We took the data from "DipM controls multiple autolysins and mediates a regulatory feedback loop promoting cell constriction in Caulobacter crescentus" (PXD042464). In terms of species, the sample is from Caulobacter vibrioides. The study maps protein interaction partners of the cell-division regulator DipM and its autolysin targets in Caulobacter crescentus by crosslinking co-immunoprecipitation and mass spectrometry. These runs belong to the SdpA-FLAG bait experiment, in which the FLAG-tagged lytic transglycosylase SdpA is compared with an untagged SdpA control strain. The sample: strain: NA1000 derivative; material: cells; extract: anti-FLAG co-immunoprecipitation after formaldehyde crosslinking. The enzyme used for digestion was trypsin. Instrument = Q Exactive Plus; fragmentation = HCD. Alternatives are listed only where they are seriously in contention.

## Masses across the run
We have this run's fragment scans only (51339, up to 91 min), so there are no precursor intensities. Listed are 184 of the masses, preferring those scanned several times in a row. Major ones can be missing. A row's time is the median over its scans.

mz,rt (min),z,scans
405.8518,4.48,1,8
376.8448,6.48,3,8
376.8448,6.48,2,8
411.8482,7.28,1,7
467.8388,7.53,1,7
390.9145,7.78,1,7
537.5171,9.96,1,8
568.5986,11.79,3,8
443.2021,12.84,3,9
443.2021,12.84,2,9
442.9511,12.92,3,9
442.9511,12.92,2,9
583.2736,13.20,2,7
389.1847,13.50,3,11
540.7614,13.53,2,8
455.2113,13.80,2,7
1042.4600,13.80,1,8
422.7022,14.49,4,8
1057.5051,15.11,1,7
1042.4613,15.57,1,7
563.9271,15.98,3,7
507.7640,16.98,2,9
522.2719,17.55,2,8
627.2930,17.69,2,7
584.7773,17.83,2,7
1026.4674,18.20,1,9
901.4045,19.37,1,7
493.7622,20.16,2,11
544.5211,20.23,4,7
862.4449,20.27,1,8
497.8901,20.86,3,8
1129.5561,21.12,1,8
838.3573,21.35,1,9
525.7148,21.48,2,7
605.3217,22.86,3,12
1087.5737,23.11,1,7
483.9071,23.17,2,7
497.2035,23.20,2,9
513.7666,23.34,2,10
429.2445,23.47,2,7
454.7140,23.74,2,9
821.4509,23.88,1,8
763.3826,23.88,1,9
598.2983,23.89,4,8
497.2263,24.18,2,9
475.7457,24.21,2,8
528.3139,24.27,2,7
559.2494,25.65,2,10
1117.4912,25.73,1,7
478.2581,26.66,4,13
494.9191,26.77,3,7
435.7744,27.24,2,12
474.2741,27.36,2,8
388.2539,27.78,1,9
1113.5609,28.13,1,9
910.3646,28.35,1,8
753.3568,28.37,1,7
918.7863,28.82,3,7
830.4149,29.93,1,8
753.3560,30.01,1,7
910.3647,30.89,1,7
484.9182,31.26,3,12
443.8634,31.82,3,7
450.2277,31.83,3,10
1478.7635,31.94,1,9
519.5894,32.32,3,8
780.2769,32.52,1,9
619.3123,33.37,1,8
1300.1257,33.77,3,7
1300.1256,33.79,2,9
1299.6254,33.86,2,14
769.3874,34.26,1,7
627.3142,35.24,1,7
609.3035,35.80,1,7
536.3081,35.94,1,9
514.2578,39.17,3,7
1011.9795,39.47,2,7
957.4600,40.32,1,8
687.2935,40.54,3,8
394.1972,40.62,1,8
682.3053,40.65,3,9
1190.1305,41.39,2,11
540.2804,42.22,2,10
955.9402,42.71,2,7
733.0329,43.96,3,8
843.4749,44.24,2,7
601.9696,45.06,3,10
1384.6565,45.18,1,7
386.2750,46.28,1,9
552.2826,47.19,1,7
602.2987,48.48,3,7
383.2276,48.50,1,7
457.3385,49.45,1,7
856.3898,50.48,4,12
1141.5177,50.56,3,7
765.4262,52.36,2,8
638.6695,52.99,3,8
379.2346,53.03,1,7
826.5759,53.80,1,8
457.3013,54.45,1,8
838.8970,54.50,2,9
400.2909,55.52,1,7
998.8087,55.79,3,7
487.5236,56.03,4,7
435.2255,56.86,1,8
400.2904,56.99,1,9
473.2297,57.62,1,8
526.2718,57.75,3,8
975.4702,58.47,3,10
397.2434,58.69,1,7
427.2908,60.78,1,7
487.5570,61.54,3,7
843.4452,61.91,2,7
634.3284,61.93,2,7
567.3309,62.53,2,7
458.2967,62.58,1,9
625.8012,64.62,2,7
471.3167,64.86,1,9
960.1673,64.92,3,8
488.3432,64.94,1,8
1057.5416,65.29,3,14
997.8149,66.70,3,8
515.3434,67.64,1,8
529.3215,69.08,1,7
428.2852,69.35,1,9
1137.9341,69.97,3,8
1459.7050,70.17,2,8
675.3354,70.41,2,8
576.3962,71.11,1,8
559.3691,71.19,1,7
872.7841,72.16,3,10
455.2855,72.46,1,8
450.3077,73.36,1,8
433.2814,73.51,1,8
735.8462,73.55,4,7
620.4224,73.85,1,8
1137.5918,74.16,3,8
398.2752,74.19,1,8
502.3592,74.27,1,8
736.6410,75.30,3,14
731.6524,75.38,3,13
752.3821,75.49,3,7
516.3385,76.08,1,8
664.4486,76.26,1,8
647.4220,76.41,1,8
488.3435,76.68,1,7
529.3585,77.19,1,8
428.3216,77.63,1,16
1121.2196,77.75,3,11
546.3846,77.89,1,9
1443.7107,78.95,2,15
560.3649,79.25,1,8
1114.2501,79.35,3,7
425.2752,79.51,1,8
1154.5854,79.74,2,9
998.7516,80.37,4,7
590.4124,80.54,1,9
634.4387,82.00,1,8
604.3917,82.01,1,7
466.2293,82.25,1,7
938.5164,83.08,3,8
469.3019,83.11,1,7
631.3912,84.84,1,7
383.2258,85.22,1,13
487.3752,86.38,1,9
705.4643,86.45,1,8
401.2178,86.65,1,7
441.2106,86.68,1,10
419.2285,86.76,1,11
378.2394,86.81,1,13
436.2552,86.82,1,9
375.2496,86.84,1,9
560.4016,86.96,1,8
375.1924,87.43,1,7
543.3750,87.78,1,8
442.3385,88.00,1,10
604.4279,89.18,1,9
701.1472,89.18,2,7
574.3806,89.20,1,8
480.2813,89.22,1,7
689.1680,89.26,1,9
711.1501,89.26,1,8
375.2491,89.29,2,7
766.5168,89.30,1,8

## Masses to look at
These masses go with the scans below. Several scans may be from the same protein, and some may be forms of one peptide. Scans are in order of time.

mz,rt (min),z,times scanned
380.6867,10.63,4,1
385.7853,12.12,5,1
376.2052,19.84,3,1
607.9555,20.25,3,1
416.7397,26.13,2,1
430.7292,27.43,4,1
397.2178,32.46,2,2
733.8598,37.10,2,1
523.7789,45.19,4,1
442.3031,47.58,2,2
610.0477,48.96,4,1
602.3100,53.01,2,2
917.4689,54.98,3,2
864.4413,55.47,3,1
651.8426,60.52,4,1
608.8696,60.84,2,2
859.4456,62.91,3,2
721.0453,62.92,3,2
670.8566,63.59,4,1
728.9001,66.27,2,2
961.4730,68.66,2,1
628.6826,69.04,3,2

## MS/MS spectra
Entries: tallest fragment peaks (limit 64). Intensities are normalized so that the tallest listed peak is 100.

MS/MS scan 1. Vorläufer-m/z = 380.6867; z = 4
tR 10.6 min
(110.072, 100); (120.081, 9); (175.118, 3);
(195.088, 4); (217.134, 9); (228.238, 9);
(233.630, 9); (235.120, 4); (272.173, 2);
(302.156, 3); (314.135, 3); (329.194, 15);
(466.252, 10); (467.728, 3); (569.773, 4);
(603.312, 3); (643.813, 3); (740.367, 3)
Top candidate: HPFGFHGHHHGPR (99%)
Assigned peaks:
110.072	immonium H
120.081	immonium F
175.118	y1
195.088	internal-HG
233.630	y4(2+)
235.120	b2
272.173	y2
302.156	y5(2+)
329.194	y3
466.252	y4
467.728	y8(2+)
569.773	y10(2+)
603.312	y5
740.367	y6

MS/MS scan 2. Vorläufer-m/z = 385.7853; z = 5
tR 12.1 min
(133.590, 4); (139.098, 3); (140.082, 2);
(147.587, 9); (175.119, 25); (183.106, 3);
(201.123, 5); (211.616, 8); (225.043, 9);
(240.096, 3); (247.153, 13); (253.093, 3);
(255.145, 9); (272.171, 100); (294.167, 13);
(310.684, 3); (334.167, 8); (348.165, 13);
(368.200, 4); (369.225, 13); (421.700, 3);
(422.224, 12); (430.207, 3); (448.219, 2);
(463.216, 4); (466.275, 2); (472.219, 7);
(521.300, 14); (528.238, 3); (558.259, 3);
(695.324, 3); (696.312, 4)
Top candidate: RHAGVVDLDHEDGHDPR (99%)
Assigned peaks:
147.587	b2(2+)
175.119	y1
183.106	b3(2+)
211.616	b4(2+)
253.093	internal-DH
255.145	y2-17
272.171	y2
294.167	b2
310.684	b6(2+)
368.200	b7(2+)
422.224	b4
521.300	b5
696.312	y6

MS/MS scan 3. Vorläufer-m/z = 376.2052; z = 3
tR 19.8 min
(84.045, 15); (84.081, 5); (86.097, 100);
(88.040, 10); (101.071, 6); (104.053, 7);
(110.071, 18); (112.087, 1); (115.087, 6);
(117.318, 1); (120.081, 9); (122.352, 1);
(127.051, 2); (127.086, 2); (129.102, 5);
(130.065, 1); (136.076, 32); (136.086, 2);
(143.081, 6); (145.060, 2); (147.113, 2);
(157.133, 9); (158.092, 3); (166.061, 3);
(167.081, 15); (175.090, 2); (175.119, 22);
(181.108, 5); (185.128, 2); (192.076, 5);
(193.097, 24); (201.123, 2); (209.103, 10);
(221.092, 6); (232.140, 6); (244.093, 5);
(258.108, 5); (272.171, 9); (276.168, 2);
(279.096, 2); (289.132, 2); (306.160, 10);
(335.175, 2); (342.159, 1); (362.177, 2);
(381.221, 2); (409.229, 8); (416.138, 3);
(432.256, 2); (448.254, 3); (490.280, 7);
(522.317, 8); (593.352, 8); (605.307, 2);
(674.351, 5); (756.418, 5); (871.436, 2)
Top candidate: IAADYAIHPR (99%)
Assigned peaks:
86.097	immonium L/I
88.040	immonium D
110.071	immonium H
112.087	immonium R-17
115.087	internal-AA-28
136.076	immonium Y
143.081	internal-AA
157.133	a2
158.092	y1-17
175.119	y1
185.128	b2
258.108	internal-AAD
272.171	y2
279.096	internal-DY
409.229	y3
522.317	y4
593.352	y5
756.418	y6
871.436	y7

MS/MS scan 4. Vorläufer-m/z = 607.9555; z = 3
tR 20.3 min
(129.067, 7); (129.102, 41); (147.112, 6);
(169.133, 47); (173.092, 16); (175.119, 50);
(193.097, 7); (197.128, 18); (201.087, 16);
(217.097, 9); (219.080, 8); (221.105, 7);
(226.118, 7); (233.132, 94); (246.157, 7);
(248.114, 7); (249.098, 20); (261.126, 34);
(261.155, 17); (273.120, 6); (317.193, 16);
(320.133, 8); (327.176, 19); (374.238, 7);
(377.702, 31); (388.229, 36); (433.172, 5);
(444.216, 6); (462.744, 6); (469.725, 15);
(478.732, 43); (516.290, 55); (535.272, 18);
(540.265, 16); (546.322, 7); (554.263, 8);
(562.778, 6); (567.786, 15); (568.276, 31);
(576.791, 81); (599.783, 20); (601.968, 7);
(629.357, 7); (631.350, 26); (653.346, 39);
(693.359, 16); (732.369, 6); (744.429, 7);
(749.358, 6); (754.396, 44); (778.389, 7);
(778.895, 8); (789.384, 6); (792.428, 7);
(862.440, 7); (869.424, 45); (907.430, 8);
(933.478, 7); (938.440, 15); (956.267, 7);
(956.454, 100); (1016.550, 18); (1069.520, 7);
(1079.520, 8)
Top candidate: no confident match

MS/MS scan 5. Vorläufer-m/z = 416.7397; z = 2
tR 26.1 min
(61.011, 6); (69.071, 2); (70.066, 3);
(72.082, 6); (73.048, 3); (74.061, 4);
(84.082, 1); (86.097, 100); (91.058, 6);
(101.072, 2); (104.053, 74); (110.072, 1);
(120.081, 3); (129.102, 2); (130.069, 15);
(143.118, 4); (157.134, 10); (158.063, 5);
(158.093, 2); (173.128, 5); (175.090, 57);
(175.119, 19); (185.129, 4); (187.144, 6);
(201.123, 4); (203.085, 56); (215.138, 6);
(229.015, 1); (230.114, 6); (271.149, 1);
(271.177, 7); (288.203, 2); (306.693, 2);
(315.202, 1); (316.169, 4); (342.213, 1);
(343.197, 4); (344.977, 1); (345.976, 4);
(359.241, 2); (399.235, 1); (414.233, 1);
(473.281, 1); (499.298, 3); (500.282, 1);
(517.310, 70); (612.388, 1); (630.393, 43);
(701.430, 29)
Top candidate: MAITGAIR (99%)
Assigned peaks:
74.061	immonium T
86.097	immonium L/I
104.053	immonium M
157.134	internal-AI-28
158.093	y1-17
175.090	a2
175.119	y1
185.129	internal-AI
187.144	internal-IT-28
203.085	b2
215.138	internal-IT
230.114	internal-TGA
271.177	y2-17
288.203	y2
306.693	y6-18(2+)
316.169	b3
342.213	y3-17
343.197	internal-AITG
359.241	y3
399.235	y4-17
499.298	y5-18
500.282	y5-17
517.310	y5
612.388	y6-18
630.393	y6
701.430	y7

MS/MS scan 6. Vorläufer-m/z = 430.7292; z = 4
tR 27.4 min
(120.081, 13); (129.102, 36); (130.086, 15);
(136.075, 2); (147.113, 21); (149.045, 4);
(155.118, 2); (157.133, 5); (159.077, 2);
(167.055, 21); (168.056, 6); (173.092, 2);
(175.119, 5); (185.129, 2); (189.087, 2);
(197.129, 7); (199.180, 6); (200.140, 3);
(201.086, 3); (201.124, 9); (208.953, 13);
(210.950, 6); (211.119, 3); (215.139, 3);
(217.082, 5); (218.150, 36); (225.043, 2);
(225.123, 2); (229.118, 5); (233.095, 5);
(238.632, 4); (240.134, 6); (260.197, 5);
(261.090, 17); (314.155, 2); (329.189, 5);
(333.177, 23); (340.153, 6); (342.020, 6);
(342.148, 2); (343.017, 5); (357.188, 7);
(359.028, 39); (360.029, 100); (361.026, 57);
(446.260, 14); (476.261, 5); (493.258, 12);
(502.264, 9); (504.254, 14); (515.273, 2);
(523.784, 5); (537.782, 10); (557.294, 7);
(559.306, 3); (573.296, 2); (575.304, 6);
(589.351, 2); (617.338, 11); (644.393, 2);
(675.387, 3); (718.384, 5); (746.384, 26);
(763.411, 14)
Top candidate: AREFLEKEAAELDAK (99%)
Assigned peaks:
120.081	immonium F
129.102	y1-18
130.086	y1-17
147.113	y1
200.140	y2-18
201.124	y2-17
211.119	b2-17
218.150	y2
329.189	a3
333.177	y3
357.188	b3
446.260	y4
476.261	a4
493.258	b8-18(2+)
502.264	b8(2+)
504.254	b4
537.782	b9(2+)
557.294	y5-18
573.296	b10(2+)
575.304	y5
617.338	b5
718.384	a6
746.384	b6

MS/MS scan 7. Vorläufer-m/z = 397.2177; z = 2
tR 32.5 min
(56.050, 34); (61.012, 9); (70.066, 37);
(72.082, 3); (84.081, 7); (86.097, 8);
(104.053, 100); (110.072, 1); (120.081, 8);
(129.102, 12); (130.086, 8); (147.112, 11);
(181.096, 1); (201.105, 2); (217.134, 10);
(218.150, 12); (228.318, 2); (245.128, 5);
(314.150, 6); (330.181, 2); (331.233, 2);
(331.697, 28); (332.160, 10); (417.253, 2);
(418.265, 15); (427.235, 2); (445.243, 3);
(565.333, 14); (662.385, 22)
Top candidate: MPFSIAK (99%)
Assigned peaks:
70.066	immonium P
84.081	immonium K-17
86.097	immonium L/I
104.053	immonium M
120.081	immonium F
129.102	y1-18
130.086	y1-17
147.112	y1
201.105	a2
217.134	internal-PF-28
218.150	y2
245.128	internal-PF
314.150	internal-PFS-18
331.233	y3
331.697	y6(2+)
332.160	internal-PFS
418.265	y4
445.243	internal-PFSI
565.333	y5
662.385	y6

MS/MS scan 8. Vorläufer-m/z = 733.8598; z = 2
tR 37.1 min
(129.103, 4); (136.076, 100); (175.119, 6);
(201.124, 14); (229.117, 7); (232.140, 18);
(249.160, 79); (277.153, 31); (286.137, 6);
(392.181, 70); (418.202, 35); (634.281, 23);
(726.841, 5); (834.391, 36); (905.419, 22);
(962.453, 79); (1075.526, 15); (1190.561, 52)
Top candidate: YLDLGATVTDGEGR (99%)
Assigned peaks:
136.076	immonium Y
175.119	y1
201.124	internal-TV
229.117	internal-LD
232.140	y2
249.160	a2
277.153	b2
286.137	internal-DLG
392.181	b3
418.202	y4
634.281	y6
834.391	y8
905.419	y9
962.453	y10
1075.526	y11
1190.561	y12

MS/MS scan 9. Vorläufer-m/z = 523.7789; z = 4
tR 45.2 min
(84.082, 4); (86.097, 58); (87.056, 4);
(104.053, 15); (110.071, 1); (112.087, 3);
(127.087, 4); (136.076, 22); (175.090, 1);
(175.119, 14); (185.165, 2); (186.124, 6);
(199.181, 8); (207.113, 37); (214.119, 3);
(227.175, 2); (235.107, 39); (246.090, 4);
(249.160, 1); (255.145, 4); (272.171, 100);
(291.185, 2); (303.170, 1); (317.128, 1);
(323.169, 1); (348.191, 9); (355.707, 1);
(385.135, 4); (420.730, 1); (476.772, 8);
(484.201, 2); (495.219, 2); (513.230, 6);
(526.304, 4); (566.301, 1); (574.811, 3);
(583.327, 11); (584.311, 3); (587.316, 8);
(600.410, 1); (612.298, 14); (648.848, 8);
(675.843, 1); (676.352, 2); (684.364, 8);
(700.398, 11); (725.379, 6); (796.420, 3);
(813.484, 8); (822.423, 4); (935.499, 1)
Top candidate: KPDGDVLAMNVIEEIHRR (99%)
Assigned peaks:
84.082	immonium K-17
86.097	immonium L/I
87.056	immonium N
104.053	immonium M
110.071	immonium H
112.087	immonium R-17
175.119	y1
291.185	y4(2+)
317.128	internal-AMN
323.169	b3-18
355.707	y5(2+)
385.135	internal-PDGD
476.772	y7(2+)
484.201	internal-PDGDV
495.219	b5-18
513.230	b5
526.304	y8(2+)
574.811	y9-17(2+)
583.327	y9(2+)
612.298	b6
648.848	y10(2+)
684.364	y11(2+)
725.379	b7
796.420	b8
822.423	y6-17
935.499	y7-17

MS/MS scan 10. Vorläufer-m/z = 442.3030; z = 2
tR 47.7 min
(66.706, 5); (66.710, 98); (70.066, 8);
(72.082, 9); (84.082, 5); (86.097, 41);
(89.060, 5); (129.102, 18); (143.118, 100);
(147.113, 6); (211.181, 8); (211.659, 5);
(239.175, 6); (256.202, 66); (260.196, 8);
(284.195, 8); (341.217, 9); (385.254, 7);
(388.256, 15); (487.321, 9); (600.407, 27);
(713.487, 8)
Top candidate: VALRRLR (80%)
Assigned peaks:
72.082	immonium V
86.097	immonium L/I
143.118	a2
256.202	a3
284.195	b3
600.407	y4
713.487	y5

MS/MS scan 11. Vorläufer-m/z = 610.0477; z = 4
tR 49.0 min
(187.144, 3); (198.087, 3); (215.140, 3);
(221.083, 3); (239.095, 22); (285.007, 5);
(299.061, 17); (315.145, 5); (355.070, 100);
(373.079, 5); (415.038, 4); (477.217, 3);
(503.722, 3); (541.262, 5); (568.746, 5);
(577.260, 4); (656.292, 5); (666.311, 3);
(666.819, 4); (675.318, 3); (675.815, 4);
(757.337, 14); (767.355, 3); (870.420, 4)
Top candidate: QDIHPDYHFITVTLTDGSSYK (90%)
Assigned peaks:
477.217	b4-17
503.722	b8(2+)
541.262	y5
568.746	b9-17(2+)
577.260	b9(2+)
656.292	y6
675.318	b11-18(2+)
675.815	b11-17(2+)
757.337	y7
870.420	y8

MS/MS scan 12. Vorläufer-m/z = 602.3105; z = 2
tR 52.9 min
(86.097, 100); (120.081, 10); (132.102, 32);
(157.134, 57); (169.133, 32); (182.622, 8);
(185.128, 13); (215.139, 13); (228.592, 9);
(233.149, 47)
Top candidate: ALDDAAATIETL (90%)
Assigned peaks:
86.097	immonium L/I
132.102	y1
157.134	a2
185.128	b2
215.139	y2-18
233.149	y2

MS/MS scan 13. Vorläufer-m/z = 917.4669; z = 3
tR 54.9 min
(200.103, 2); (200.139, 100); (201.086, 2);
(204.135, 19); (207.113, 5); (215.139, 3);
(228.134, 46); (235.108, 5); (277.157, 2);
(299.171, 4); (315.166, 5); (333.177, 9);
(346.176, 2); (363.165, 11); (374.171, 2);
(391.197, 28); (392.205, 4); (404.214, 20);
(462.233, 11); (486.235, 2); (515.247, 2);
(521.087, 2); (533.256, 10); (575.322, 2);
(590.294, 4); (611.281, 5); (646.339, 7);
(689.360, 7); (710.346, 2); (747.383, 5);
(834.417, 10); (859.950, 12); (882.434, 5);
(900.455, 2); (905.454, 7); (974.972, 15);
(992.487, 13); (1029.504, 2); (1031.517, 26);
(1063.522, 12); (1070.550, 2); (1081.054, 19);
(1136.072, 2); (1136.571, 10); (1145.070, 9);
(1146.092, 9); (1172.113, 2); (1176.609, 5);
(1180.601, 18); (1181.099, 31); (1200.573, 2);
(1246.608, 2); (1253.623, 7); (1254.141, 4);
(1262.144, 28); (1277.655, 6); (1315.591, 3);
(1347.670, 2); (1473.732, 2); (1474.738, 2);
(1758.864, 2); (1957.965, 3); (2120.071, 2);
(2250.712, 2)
Top candidate: NIYAQVIDDERGVTLASASTLEAEGK (99%)
Assigned peaks:
200.103	internal-AQ
200.139	a2
201.086	internal-EA
204.135	y2
207.113	internal-YA-28
215.139	internal-TL
228.134	b2
235.108	internal-YA
299.171	internal-AQV
315.166	y3-18
333.177	y3
363.165	internal-YAQ
374.171	b3-17
391.197	b3
404.214	y4
462.233	b4
515.247	y5-18
533.256	y5
590.294	b5
646.339	y6
689.360	b6
747.383	y7
834.417	y8
859.950	y17(2+)
900.455	b8-17
905.454	y9
974.972	y19(2+)
992.487	y10
1031.517	y20(2+)
1063.522	y11
1081.054	y21(2+)
1136.072	y22-18(2+)
1136.571	y22-17(2+)
1145.070	y22(2+)
1176.609	y12
1180.601	y23(2+)
1181.099	y23(2+) 13C
1253.623	y24-17(2+)
1262.144	y24(2+)
1277.655	y13
1473.732	b13
1474.738	b13 13C

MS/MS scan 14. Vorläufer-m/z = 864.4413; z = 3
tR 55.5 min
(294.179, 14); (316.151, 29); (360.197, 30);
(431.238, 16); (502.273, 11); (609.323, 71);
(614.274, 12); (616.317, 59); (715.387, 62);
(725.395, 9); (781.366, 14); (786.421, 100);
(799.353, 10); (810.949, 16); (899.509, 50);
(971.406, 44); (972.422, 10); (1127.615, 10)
Top candidate: VEQGEAGQGDPPVSLDLIAVNAAGQR (90%)
Assigned peaks:
294.179	internal-PPV
316.151	internal-SLD
360.197	y3
431.238	y4
502.273	y5
609.323	internal-PPVSLD
614.274	b6
616.317	y6
715.387	y7
786.421	y8
799.353	b8
810.949	y16(2+)
899.509	y9
971.406	b10
1127.615	y11

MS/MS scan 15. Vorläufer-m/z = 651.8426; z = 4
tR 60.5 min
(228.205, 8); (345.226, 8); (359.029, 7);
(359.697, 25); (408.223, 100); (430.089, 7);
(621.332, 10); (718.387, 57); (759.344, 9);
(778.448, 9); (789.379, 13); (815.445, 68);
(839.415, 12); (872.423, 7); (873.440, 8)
Top candidate: TWRDAEIGKVYEEVLPPFEIGR (90%)
Assigned peaks:
345.226	y3
359.697	y6(2+)
408.223	y7(2+)
621.332	y5
718.387	y6
759.344	b6
789.379	b13(2+)
815.445	y7
872.423	b7

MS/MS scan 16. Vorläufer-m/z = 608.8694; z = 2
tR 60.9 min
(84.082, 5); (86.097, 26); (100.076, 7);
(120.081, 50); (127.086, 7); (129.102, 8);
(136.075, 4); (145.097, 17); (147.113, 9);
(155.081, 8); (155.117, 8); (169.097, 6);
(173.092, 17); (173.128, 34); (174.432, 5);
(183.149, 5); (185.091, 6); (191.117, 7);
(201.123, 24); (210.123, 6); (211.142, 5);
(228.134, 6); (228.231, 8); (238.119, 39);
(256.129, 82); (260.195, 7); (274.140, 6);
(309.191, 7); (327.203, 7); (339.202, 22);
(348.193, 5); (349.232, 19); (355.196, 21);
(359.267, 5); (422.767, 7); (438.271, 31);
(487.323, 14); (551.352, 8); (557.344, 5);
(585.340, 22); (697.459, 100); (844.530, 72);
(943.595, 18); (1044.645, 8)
Top candidate: ATTVFPLGAVLK (99%)
Assigned peaks:
84.082	immonium K-17
86.097	immonium L/I
120.081	immonium F
129.102	y1-18
145.097	a2
147.113	y1
155.081	b2-18
173.092	b2
173.128	internal-TV-28
183.149	internal-PL-28
201.123	internal-TV
211.142	internal-PL
228.134	internal-GAV
256.129	b3-18
260.195	y2
274.140	b3
339.202	internal-PLGA
348.193	internal-TVF
349.232	y7(2+)
355.196	b4-18
359.267	y3
422.767	y8(2+)
438.271	internal-PLGAV
487.323	y5
551.352	internal-PLGAVL
697.459	y7
844.530	y8
943.595	y9
1044.645	y10

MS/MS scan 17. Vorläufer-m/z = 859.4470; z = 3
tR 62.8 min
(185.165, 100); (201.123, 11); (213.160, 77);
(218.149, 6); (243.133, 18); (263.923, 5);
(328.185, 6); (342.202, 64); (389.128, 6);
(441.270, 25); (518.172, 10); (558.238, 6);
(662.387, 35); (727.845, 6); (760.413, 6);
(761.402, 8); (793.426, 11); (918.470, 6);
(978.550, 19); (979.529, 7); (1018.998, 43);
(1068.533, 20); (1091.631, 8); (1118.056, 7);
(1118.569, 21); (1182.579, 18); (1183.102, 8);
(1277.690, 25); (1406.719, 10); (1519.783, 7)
Top candidate: VIEVVSDDAELEGEIGKMPFSIAK (99%)
Assigned peaks:
185.165	a2
201.123	y2-17
213.160	b2
218.149	y2
243.133	internal-IE
328.185	internal-EVV
342.202	b3
389.128	internal-SDDA
441.270	b4
662.387	y6
760.413	y14(2+)
793.426	y7
978.550	y9
1018.998	y19(2+)
1068.533	y20(2+)
1091.631	y10
1118.056	y21(2+)
1182.579	y22(2+)
1277.690	y12
1406.719	y13

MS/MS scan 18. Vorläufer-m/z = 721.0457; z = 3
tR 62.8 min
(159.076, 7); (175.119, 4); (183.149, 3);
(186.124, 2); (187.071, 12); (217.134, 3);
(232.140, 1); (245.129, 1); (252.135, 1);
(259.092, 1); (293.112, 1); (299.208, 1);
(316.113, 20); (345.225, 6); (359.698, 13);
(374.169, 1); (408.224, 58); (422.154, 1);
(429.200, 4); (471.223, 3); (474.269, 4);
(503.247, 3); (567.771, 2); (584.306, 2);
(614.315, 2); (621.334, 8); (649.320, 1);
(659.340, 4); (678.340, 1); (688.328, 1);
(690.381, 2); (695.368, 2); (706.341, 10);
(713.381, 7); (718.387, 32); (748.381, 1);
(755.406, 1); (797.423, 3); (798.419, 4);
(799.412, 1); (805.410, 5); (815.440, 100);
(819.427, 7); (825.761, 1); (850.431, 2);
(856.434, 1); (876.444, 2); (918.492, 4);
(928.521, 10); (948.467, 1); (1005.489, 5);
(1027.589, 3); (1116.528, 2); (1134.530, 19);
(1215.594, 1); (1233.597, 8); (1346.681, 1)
Relative to scan 15, the neutral mass is about 443.23 Da lighter. Recurring here: scan 15's y3, y5, y6, y6(2+), y7 and y7(2+). Shifted by that mass, divided by the ion's charge: scan 15's b6 to 316.113 (b3 here), b7 to 429.200 (b4 here), b13(2+) to 567.771 (b10(2+) here).
Top candidate: DAEIGKVYEEVLPPFEIGR (99%)
Assigned peaks:
159.076	a2
175.119	y1
186.124	internal-GK
187.071	b2
217.134	internal-PF-28
232.140	y2
245.129	internal-PF
259.092	internal-EE
293.112	internal-YE
299.208	internal-IGK
316.113	b3
345.225	y3
359.698	y6(2+)
374.169	internal-PFE
408.224	y7(2+)
422.154	internal-YEE
429.200	b4
471.223	internal-PPFE
474.269	y4
503.247	b9(2+)
567.771	b10(2+)
584.306	internal-PPFEI
614.315	b6
621.334	y5
695.368	b7-18
713.381	b7
718.387	y6
797.423	y7-18
798.419	y7-17
815.440	y7
876.444	b8
928.521	y8
1005.489	b9
1027.589	y9
1116.528	b10-18
1134.530	b10
1215.594	b11-18
1233.597	b11
1346.681	b12

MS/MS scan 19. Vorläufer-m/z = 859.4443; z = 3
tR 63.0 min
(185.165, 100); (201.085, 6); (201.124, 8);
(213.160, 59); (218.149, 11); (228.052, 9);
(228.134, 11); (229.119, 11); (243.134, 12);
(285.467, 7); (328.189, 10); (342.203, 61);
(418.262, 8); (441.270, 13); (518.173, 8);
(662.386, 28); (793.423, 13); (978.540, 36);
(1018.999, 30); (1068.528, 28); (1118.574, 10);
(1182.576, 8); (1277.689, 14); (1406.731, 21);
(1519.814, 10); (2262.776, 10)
Same precursor as scan 17 and at about the same time. The peaks in common include scan 17's y6, y7, y9, y12, y13, y19(2+), y20(2+) and y22(2+).
Top candidate: VIEVVSDDAELEGEIGKMPFSIAK (99%)
Assigned peaks:
185.165	a2
201.085	internal-AE
201.124	y2-17
213.160	b2
218.149	y2
229.119	internal-EV
243.134	internal-IE
342.203	b3
418.262	y4
441.270	b4
662.386	y6
793.423	y7
978.540	y9
1018.999	y19(2+)
1068.528	y20(2+)
1182.576	y22(2+)
1277.689	y12
1406.731	y13
1519.814	y14

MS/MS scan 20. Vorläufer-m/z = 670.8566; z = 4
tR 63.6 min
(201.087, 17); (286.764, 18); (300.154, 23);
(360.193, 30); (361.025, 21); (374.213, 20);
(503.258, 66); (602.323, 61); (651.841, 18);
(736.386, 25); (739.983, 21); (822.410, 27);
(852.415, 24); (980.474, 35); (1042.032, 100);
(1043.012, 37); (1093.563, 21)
Top candidate: GLEAVKPGATLGDIGHAIQSYVEAQR (90%)
Assigned peaks:
201.087	internal-EA
300.154	b3
374.213	y3
503.258	y4
602.323	y5
736.386	y13(2+)
822.410	y15(2+)
852.415	y7
980.474	y8
1042.032	y20(2+)
1093.563	y9

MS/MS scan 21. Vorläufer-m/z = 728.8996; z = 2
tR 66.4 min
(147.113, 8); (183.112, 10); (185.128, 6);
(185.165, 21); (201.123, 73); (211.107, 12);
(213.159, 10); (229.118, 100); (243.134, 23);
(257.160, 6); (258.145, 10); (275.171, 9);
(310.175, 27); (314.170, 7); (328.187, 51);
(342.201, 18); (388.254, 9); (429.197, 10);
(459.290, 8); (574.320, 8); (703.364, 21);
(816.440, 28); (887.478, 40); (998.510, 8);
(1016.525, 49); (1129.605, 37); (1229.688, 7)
Top candidate: EVVIEAIEDALQK (99%)
Assigned peaks:
147.113	y1
185.128	internal-AI
185.165	internal-VI-28
201.123	a2
211.107	b2-18
213.159	internal-VI
229.118	b2
243.134	internal-IE
257.160	y2-18
258.145	y2-17
275.171	y2
310.175	b3-18
314.170	internal-IEA
328.187	b3
342.201	internal-VIE
388.254	y3
429.197	internal-AIED
459.290	y4
574.320	y5
703.364	y6
816.440	y7
887.478	y8
998.510	b9
1016.525	y9
1129.605	y10

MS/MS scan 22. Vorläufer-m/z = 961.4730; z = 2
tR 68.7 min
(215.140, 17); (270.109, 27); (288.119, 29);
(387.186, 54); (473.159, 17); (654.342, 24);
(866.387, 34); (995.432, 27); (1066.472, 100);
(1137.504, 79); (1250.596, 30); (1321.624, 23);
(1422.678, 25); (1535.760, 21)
Top candidate: DTAVLTALAAESGMMDVAR (99%)
Assigned peaks:
215.140	internal-LT
270.109	b3-18
288.119	b3
387.186	b4
654.342	b7-18
866.387	y8
995.432	y9
1066.472	y10
1137.504	y11
1250.596	y12
1321.624	y13
1422.678	y14
1535.760	y15

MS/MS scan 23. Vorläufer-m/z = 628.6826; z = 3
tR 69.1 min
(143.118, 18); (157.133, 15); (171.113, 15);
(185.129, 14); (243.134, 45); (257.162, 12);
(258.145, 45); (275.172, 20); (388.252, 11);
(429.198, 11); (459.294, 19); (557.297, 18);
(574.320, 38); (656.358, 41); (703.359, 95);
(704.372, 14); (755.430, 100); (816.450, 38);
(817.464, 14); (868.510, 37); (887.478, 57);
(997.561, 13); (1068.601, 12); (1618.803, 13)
Compared with scan 21, the neutral mass is about 427.24 Da heavier. Shared peaks include that scan's y2, y3, y4, y5, y6, y7 and y8. Shifted by that mass: scan 21's b2 to 656.358 (b6 here), b3 to 755.430 (b7 here).
Top candidate: GIEKEVVIEAIEDALQK (99%)
Assigned peaks:
143.118	a2
157.133	internal-AI-28
171.113	b2
185.129	internal-AI
243.134	internal-IE
257.162	y2-18
258.145	y2-17
275.172	y2
388.252	y3
429.198	internal-AIED
459.294	y4
557.297	b5
574.320	y5
656.358	b6
703.359	y6
704.372	b13-18(2+)
755.430	b7
816.450	y7
868.510	b8
887.478	y8
997.561	b9
1068.601	b10

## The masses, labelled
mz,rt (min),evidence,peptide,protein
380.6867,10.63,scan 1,HPFGFHGHHHGPR,PadR-family transcriptional regulator (A0A0H3CG28)
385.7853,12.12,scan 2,RHAGVVDLDHEDGHDPR,2'-deoxycytidine 5'-triphosphate deaminase (A0A0H3C8S3)
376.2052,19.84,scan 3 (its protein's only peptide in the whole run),IAADYAIHPR,dTDP-4-dehydrorhamnose reductase (A0A0H3C6R2) (rests on one peptide)
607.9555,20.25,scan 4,unlabelled,-
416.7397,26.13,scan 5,MAITGAIR,"Fructose-1,6-bisphosphate aldolase (A0A0H3CBD8)"
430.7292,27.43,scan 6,AREFLEKEAAELDAK,nusA
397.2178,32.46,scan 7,MPFSIAK,nusA
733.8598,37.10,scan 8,YLDLGATVTDGEGR,Alpha2 macroglobulin domain-containing extracellular protein (A0A0H3CDR9)
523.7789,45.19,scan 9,KPDGDVLAMNVIEEIHRR,"Fructose-1,6-bisphosphate aldolase (A0A0H3CBD8)"
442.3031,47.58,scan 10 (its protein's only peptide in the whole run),VALRRLR (uncertain),"VWA domain-containing protein (A0A0H3C952), if the peptide is right (rests on one peptide)"
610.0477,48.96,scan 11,QDIHPDYHFITVTLTDGSSYK,rpmE
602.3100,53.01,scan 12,ALDDAAATIETL,PadR-family transcriptional regulator (A0A0H3CG28)
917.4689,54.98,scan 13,NIYAQVIDDERGVTLASASTLEAEGK,rplR
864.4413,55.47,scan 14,VEQGEAGQGDPPVSLDLIAVNAAGQR,Alpha2 macroglobulin domain-containing extracellular protein (A0A0H3CDR9)
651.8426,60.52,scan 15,TWRDAEIGKVYEEVLPPFEIGR,nusA
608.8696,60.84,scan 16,ATTVFPLGAVLK,Alpha2 macroglobulin domain-containing extracellular protein (A0A0H3CDR9)
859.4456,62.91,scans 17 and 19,VIEVVSDDAELEGEIGKMPFSIAK,nusA
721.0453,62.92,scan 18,DAEIGKVYEEVLPPFEIGR,nusA
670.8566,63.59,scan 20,GLEAVKPGATLGDIGHAIQSYVEAQR,map
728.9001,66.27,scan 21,EVVIEAIEDALQK,nusA
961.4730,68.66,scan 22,DTAVLTALAAESGMMDVAR,Alpha2 macroglobulin domain-containing extracellular protein (A0A0H3CDR9)
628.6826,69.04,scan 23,GIEKEVVIEAIEDALQK,nusA

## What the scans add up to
- Scans 1 and 12: 2 peptides of PadR-family transcriptional regulator (CCNA_03805, A0A0H3CG28). These scans cover residues 23-35 and 181-192 of its 192 residues.
- Scans 5 and 9: 2 peptides of Fructose-1,6-bisphosphate aldolase (CCNA_03360, A0A0H3CBD8). These scans cover residues 206-223 and 282-289 of its 363 residues.
- Scans 6, 7, 15, 17, 18, 19, 21 and 23: 7 peptides of Transcription termination/antitermination protein NusA (nusA, A0A0H3C3M7). These scans cover residues 24-40, 68-91, 93-114 and 419-433 of its 548 residues.
- Scans 8, 14, 16 and 22: 4 peptides of Alpha2 macroglobulin domain-containing extracellular protein (CCNA_03686, A0A0H3CDR9). These scans cover residues 289-300, 623-636, 688-713 and 1430-1448 of its 1686 residues.